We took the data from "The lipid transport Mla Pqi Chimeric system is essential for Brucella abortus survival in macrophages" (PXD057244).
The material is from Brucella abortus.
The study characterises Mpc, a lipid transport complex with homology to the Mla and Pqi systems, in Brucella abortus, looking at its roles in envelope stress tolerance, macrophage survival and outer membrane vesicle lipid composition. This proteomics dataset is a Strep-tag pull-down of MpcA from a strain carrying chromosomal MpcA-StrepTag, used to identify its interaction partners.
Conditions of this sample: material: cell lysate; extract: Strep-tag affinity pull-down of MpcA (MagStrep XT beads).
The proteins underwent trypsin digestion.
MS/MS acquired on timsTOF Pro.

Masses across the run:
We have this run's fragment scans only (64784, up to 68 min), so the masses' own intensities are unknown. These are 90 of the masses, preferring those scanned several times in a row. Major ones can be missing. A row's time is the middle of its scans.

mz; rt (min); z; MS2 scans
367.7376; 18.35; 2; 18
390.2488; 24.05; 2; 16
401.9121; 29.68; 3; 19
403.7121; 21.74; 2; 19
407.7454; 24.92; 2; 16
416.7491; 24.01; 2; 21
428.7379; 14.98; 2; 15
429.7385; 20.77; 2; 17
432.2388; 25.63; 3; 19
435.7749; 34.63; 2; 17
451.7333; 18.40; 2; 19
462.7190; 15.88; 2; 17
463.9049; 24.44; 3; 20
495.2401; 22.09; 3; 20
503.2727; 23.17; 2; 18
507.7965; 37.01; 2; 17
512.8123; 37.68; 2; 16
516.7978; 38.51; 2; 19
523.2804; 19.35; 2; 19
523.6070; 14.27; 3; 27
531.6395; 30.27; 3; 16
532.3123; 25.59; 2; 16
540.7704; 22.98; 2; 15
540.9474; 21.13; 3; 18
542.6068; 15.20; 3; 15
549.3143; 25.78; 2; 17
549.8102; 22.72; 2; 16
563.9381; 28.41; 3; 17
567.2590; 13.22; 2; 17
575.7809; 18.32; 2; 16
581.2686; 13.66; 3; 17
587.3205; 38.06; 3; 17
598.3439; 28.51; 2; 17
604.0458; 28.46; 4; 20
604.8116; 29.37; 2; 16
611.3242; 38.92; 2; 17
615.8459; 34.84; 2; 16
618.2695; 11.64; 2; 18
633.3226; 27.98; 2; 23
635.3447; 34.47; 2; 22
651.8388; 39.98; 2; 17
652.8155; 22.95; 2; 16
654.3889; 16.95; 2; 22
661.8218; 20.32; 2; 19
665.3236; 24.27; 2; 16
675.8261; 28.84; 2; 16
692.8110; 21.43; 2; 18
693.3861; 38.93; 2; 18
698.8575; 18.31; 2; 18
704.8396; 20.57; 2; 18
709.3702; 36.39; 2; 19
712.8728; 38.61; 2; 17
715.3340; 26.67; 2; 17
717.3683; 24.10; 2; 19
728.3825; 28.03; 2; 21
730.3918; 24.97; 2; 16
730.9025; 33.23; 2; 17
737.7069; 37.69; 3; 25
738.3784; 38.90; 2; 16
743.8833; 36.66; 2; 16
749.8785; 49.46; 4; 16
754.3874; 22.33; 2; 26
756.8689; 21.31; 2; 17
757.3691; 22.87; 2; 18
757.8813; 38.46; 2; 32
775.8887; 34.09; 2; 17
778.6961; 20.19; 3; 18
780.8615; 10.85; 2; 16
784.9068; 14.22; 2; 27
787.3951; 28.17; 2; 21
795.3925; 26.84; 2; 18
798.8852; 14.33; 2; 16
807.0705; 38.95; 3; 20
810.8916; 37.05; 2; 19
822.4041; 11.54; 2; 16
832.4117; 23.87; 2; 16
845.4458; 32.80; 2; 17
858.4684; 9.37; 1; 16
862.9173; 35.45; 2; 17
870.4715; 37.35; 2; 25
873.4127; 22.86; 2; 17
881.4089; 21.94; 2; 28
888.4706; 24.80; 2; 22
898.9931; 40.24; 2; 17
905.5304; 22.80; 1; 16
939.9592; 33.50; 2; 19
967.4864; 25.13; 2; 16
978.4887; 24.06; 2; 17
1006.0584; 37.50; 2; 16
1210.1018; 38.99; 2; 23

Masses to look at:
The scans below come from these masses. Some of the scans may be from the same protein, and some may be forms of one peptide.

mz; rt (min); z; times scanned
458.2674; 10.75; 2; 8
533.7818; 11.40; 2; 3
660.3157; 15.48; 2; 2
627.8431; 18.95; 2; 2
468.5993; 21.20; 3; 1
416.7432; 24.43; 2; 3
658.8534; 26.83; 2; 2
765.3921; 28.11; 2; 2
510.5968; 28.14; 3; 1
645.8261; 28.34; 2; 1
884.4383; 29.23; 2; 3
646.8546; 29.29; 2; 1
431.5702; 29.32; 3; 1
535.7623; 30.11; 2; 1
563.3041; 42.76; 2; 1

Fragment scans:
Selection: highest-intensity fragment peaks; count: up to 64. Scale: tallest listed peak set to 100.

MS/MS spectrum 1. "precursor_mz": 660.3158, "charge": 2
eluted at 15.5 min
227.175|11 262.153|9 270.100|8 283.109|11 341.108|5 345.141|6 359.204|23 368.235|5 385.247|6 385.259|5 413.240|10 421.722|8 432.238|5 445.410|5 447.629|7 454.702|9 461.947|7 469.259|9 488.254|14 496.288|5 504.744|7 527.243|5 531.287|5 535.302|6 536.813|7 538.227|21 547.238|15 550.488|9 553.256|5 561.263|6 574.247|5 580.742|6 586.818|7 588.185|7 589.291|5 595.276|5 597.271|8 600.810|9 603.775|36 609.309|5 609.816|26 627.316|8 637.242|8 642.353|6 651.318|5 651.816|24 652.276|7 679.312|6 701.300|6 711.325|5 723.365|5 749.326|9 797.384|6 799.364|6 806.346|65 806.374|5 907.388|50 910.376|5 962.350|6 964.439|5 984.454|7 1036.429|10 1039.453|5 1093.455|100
What each peak is: 1093.455 (y10), 806.346 (y7), 907.388 (y8), 603.775 (y11++), 651.816 (prec-NH3++), 359.204 (y3), 538.227 (y10-H2O++), 547.238 (y10++), 488.254 (y4), 227.175 (b2), 413.240 (b4), 1036.429 (y9), 262.153 (y2), 749.326 (y6), 385.247 (a4), 345.141 (int(GETG)), 651.318 (prec-H2O++), 589.291 (y5)
Best candidate: IIGETGC[Carbamidomethyl]TEPSR
Certainty: high

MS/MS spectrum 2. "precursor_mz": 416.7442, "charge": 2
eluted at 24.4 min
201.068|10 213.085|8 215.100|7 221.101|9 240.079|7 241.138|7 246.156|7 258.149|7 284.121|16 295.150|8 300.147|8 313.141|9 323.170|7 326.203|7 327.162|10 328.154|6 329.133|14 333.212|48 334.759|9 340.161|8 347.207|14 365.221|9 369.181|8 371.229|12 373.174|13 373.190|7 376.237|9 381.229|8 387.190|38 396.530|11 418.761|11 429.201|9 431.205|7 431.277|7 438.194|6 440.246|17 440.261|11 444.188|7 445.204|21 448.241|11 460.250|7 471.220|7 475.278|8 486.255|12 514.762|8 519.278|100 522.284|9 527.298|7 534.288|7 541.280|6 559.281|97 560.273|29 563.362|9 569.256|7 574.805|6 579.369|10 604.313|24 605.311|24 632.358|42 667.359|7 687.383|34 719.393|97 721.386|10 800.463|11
What each peak is: 519.278 (y5), 719.393 (y7), 333.212 (y3), 632.358 (y6), 387.190 (int(SIAD)), 373.174 (int(ADVS)), 448.241 (y4)
Best candidate: LSIADVSK
Certainty: high

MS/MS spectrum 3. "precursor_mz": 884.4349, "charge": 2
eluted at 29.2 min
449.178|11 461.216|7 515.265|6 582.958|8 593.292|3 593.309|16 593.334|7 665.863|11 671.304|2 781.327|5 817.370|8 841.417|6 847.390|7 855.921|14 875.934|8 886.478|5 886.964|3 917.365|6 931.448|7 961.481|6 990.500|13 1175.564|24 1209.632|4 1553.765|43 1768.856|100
What each peak is: 1553.765 (y13), 1175.564 (b10), 593.309 (y5), 875.934 (prec-NH3++), 847.390 (y7-NH3)
Best candidate: VDIQAVYDRDPAYSR
Certainty: low

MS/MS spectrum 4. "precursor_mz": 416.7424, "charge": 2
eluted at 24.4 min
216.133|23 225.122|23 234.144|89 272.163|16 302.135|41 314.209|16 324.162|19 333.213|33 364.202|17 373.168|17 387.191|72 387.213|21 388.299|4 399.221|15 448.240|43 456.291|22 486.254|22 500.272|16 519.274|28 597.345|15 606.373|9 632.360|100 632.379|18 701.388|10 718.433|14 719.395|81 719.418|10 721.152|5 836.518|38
Same precursor as scan 2 and at about the same time. Recurring here: scan 2's y3, y4, y5, y6 and y7.
What each peak is: 632.360 (y6), 234.144 (y2), 719.395 (y7), 448.240 (y4), 302.135 (int(DVS)), 333.213 (y3), 519.274 (y5), 216.133 (y2-H2O), 314.209 (b3), 500.272 (b5), 272.163 (int(SIA)), 399.221 (int(IADV)), 701.388 (y7-H2O)
Best candidate: LSIADVSK
Certainty: high

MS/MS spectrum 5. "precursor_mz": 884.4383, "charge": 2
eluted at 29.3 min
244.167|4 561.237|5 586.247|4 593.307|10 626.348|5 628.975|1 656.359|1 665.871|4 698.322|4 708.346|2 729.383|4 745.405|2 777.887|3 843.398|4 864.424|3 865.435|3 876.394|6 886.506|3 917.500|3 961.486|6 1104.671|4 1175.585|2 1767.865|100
What each peak is: 1767.865 (prec), 593.307 (y5), 626.348 (b6), 865.435 (y7 isotope), 864.424 (y7), 1175.585 (b10)
Best candidate: VDIQAVYDRDPAYSR
Certainty: low

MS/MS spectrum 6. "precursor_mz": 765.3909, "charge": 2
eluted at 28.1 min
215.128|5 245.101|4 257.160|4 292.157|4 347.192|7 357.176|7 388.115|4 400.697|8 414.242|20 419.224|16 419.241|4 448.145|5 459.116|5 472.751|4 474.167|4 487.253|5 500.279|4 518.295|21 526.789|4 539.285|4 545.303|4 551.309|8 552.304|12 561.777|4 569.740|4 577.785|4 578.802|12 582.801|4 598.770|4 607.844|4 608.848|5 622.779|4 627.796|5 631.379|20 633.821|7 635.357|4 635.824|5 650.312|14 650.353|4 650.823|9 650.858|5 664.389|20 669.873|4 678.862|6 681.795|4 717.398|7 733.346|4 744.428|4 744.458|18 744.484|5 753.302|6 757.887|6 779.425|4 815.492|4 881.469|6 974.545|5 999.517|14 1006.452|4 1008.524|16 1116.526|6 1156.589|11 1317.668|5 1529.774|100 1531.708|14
What each peak is: 1529.774 (prec), 414.242 (y4), 664.389 (y6), 1008.524 (y9), 650.312 (b6), 551.309 (y5), 633.821 (b12-H2O++), 357.176 (b4-H2O), 1116.526 (b10), 733.346 (b7-H2O), 779.425 (y7)
Best candidate: SSSIFQTDIHPAAR
Certainty: fairly high

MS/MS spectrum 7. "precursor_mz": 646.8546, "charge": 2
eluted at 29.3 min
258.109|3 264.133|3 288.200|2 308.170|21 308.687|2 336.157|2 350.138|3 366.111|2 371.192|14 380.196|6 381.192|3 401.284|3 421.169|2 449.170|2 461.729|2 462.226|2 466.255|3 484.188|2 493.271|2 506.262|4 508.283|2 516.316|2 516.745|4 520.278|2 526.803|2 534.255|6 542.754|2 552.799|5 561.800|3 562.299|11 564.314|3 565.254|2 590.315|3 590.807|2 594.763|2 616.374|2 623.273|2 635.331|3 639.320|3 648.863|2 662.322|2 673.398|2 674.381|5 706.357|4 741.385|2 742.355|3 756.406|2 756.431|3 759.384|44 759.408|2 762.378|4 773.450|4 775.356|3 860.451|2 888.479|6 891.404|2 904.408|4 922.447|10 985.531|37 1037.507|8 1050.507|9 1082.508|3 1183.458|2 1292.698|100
What each peak is: 1292.698 (prec), 759.384 (b8-H2O), 985.531 (y9), 308.170 (b3), 380.196 (b8-H2O++), 888.479 (y8), 552.799 (y10-H2O++), 674.381 (y6), 773.450 (y7), 706.357 (b7), 590.315 (y11++), 561.800 (y10++), 401.284 (y3), 756.431 (y7-NH3), 493.271 (y9++), 288.200 (y2), 516.316 (y4)
Best candidate: LGHPDVSADILR
Certainty: high
Likely interfering peptide: LEQYPDQLMR, 2+, precursor 646.82. Ions: 371.192 (b3), 534.255 (b4), 922.447 (y7), 1050.507 (y8)

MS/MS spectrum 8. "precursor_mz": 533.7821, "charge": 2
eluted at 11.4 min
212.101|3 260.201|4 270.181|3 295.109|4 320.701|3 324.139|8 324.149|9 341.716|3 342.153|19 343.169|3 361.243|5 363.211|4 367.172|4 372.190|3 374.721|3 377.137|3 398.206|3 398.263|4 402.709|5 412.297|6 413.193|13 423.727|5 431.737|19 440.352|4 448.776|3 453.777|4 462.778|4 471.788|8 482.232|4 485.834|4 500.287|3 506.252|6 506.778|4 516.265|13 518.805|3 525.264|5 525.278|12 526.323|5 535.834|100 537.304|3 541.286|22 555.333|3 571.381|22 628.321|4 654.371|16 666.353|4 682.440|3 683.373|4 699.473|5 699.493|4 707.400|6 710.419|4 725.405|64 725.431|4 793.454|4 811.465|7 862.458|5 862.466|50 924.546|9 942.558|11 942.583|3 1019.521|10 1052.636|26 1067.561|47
What each peak is: 725.405 (y6), 862.466 (y7), 541.286 (y4), 431.737 (y7++), 342.153 (b3), 654.371 (y5), 413.193 (b4), 324.149 (b3-H2O), 707.400 (y6-H2O), 525.264 (prec-NH3++), 367.172 (int(QTH)), 363.211 (y6++)
Best candidate: GFHAIQTHR
Certainty: high

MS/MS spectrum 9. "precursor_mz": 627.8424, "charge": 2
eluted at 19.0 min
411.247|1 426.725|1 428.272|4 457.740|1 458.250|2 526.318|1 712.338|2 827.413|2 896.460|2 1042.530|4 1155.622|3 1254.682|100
What each peak is: 1254.682 (prec), 428.272 (y3), 1042.530 (y9), 1155.622 (y10), 827.413 (b8), 896.460 (y8-NH3), 712.338 (y6-NH3), 526.318 (b5), 411.247 (y3-NH3)
Best candidate: VIEALGEDRPR
Certainty: fairly high

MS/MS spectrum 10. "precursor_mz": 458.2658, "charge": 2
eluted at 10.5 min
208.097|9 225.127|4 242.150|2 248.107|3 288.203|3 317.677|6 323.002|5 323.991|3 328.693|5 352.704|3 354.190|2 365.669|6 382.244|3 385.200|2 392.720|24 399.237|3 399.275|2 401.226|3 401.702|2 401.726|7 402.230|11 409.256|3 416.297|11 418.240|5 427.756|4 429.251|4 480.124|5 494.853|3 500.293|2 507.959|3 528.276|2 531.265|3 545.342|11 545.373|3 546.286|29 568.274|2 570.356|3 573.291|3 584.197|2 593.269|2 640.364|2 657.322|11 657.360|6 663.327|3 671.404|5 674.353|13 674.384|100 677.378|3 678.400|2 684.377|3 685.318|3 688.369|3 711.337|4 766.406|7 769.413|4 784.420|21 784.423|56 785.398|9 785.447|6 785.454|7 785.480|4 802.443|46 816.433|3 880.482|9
What each peak is: 674.384 (y5), 784.423 (y6-H2O), 802.443 (y6), 392.720 (y6-H2O++), 416.297 (y3), 545.342 (y4), 401.726 (y6++), 657.360 (y5-NH3), 328.693 (y5-H2O++), 225.127 (b2-NH3), 769.413 (b6), 399.237 (int(ELR)), 242.150 (b2), 399.275 (y3-NH3), 528.276 (int(EELR))
Best candidate: LQEELRK
Certainty: fairly high

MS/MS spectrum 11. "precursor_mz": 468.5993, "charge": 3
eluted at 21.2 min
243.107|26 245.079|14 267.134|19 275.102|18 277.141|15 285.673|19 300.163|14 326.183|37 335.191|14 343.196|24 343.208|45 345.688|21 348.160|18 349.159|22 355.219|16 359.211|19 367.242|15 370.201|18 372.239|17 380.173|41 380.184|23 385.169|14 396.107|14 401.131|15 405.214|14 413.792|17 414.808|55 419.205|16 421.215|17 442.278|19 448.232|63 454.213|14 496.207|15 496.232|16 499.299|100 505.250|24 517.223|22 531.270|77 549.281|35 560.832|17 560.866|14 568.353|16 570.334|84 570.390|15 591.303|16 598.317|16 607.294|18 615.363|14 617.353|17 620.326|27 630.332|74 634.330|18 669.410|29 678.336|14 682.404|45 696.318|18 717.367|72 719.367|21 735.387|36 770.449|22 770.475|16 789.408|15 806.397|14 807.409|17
What each peak is: 499.299 (y5), 570.334 (y6), 717.367 (b7-H2O), 448.232 (int(VPHN)), 343.208 (y3), 326.183 (y3-NH3), 735.387 (b7), 549.281 (int(PHNVT)), 669.410 (y7), 349.159 (int(PHN)), 770.449 (y8), 285.673 (y6++), 442.278 (y4), 634.330 (b6), 421.215 (b4)
Best candidate: SVPHNVTVAGVPAR
Certainty: high

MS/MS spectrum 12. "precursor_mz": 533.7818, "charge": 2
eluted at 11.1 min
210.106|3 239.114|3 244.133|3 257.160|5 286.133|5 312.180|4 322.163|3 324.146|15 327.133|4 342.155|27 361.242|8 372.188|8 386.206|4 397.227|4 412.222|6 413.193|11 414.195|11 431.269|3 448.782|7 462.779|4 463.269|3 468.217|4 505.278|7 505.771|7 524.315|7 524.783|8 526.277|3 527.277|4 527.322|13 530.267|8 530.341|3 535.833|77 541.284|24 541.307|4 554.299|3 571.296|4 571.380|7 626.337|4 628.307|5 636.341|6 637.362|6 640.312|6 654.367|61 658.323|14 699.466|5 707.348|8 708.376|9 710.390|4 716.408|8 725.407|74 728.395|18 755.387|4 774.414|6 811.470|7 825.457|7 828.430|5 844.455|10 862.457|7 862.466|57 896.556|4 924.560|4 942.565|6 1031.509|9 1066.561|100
The same precursor as scan 8 and at about the same time. Recurring here: that scan's b3, b4, y4, y5, y6 and y7.
What each peak is: 1066.561 (prec), 725.407 (y6), 654.367 (y5), 862.466 (y7), 342.155 (b3), 541.284 (y4), 324.146 (b3-H2O), 413.193 (b4), 844.455 (y7-H2O), 708.376 (y6-NH3), 755.387 (b7), 312.180 (y2), 526.277 (b5), 239.114 (int(TH))
Best candidate: GFHAIQTHR
Certainty: high

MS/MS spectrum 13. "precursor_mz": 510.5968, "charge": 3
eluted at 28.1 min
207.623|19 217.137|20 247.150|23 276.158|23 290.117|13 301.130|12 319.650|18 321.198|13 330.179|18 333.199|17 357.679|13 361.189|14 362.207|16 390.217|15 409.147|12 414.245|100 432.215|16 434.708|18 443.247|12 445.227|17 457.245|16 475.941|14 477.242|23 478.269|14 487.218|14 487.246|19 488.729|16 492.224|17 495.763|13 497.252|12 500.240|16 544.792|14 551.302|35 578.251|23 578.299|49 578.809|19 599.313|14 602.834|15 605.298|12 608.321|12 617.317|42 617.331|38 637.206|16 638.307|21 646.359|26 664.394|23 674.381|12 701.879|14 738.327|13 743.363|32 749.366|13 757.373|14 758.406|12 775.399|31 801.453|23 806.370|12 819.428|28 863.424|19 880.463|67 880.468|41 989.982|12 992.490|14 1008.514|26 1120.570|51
The same neutral mass as scan 6, at another charge and at about the same time. Shared peaks include scan 6's y4, y5, y6 and y9.
What each peak is: 414.245 (y4), 880.463 (y8), 578.299 (y10++), 551.302 (y5), 1008.514 (y9), 276.158 (y5++), 664.394 (y6), 207.623 (y4++), 863.424 (y8-NH3), 432.215 (y8-NH3++), 390.217 (y7++), 495.763 (y9-H2O++)
Best candidate: SSSIFQTDIHPAAR
Certainty: high

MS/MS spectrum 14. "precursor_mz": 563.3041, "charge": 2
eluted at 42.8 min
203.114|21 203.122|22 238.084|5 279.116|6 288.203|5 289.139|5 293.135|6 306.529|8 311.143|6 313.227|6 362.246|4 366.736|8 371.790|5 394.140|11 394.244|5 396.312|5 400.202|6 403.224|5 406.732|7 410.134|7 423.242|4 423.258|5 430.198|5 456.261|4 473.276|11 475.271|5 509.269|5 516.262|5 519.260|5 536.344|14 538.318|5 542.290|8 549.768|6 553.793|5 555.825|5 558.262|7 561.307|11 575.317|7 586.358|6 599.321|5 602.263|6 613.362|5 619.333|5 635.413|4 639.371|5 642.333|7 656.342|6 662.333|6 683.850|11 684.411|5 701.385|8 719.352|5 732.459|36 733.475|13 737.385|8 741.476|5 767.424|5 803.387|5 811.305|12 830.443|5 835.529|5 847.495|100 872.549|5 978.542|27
What each peak is: 847.495 (y7), 732.459 (y6), 978.542 (y8), 536.344 (y4), 394.140 (b3), 473.276 (int(PVLY)), 366.736 (y6++), 586.358 (int(PVLYL)), 279.116 (b2), 423.258 (y3), 635.413 (y5)
Best candidate: FMDPVLYLK
Certainty: high

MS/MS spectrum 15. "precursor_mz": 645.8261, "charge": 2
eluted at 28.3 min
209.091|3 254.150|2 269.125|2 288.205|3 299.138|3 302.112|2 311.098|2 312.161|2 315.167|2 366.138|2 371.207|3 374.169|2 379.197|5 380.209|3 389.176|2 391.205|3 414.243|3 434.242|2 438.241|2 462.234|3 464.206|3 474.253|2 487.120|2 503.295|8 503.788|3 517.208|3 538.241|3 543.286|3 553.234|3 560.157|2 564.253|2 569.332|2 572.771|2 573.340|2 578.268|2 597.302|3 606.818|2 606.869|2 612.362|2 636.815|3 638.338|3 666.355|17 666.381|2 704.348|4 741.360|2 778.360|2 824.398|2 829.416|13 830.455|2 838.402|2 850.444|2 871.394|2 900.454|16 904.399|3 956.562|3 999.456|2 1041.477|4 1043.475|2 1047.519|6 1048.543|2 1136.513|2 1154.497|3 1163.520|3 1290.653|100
What each peak is: 1290.653 (prec), 666.355 (y5), 900.454 (y7), 829.416 (y6), 503.295 (y4), 1047.519 (y8), 636.815 (prec-H2O++), 462.234 (b4), 572.771 (y9-H2O++), 374.169 (b3-NH3), 434.242 (a4)
Best candidate: KDFAYYLQSR
Certainty: high

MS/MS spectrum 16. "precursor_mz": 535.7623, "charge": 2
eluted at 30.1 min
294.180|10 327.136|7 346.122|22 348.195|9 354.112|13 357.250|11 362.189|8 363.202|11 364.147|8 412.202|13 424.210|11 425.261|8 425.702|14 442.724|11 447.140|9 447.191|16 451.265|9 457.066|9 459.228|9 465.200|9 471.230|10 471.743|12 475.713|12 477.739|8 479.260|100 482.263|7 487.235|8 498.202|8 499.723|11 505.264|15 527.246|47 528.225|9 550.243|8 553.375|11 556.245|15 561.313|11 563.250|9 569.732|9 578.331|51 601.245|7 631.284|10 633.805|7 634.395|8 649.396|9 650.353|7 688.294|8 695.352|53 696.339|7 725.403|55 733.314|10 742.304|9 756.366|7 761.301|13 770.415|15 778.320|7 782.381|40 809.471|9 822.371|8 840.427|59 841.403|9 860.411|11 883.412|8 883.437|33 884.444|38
What each peak is: 479.260 (y5), 840.427 (y8), 725.403 (y7), 578.331 (y6), 527.246 (prec-NH3++), 346.122 (b3), 412.202 (y8-NH3++), 363.202 (y7++), 348.195 (y3-NH3), 688.294 (b7-H2O), 364.147 (int(TDF))
Best candidate: ETDFVGGFAK
Certainty: fairly high

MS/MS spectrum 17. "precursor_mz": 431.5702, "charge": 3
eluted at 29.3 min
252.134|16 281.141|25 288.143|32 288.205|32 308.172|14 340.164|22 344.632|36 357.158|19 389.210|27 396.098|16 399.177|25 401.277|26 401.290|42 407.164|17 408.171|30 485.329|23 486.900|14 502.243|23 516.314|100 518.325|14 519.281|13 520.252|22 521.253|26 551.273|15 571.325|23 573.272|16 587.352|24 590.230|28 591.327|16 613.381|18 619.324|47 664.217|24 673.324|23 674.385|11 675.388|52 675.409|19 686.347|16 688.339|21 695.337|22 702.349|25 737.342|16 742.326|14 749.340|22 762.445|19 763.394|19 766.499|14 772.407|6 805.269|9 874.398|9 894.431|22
Same neutral mass as scan 7, at another charge and at about the same time. Recurring here: scan 7's b3, y2, y3, y4 and y6.
What each peak is: 516.314 (y4), 619.324 (b6), 401.290 (y3), 288.205 (y2), 587.352 (y5), 502.243 (b5-H2O), 520.252 (b5), 688.339 (b7-H2O), 591.327 (a6), 308.172 (b3), 674.385 (y6), 874.398 (b9-H2O)
Best candidate: LGHPDVSADILR
Certainty: high

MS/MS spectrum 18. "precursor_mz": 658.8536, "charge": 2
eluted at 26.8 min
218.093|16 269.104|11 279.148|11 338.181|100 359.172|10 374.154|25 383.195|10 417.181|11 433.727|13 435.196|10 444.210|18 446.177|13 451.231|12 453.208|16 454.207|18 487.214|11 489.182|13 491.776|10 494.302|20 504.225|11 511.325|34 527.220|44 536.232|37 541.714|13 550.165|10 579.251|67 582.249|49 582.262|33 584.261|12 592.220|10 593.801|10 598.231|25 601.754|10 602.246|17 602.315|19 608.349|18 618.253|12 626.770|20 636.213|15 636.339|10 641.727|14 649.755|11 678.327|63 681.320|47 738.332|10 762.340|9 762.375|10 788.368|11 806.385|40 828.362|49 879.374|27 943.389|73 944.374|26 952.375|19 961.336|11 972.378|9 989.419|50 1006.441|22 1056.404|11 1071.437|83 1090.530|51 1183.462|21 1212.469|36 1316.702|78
What each peak is: 1316.702 (prec), 579.251 (y5), 678.327 (y6), 1090.530 (y10), 806.385 (y7), 511.325 (b5), 494.302 (b5-NH3), 602.315 (y11++), 451.231 (y8-H2O++), 504.225 (y4-H2O), 788.368 (y7-H2O), 593.801 (y11-NH3++)
Best candidate: ILGNIQVGQC[Carbamidomethyl]SK
Certainty: fairly high
Likely interfering peptide: NMQDM[Oxidation]VEDYR, 2+, precursor 658.77. Ions: 338.181 (y2), 453.208 (y3), 582.249 (y4), 636.213 (b5), 681.320 (y5), 828.362 (y6), 943.389 (y7), 1071.437 (y8)

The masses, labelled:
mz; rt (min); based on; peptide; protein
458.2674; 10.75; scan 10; LQEELRK; -
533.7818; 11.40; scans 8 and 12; GFHAIQTHR; cysE
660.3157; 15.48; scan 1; IIGETGC[Carbamidomethyl]TEPSR; cysE
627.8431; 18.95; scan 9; VIEALGEDRPR; Transcriptional regulator PcaR, hypothetical (Q578D2)
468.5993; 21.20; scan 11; SVPHNVTVAGVPAR; cysE
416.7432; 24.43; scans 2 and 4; LSIADVSK; Transcriptional regulator PcaR, hypothetical (Q578D2)
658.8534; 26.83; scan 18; ILGNIQVGQC[Carbamidomethyl]SK; cysE
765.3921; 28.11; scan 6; SSSIFQTDIHPAAR; cysE
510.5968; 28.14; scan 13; SSSIFQTDIHPAAR; cysE
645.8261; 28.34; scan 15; KDFAYYLQSR; cysE
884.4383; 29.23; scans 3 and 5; VDIQAVYDRDPAYSR (uncertain); cysE, if the peptide is right
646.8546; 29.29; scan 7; LGHPDVSADILR; cysE
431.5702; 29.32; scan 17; LGHPDVSADILR; cysE
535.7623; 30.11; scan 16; ETDFVGGFAK; Transcriptional regulator PcaR, hypothetical (Q578D2)
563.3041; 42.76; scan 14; FMDPVLYLK; cysE

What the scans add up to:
- Scans 1, 6, 7, 8, 11, 12, 13, 14, 15, 17 and 18: 8 peptides of Serine acetyltransferase (cysE, Q57CN1). These scans cover residues 65-76, 110-127, 138-161, 220-231 and 241-266 of its 276 residues. Scans 3 and 5 may belong here too.
- Scans 2, 4, 9 and 16: 3 peptides of Transcriptional regulator PcaR, hypothetical (BruAb2_0587, Q578D2). These scans cover residues 3-12 and 16-34 of its 256 residues.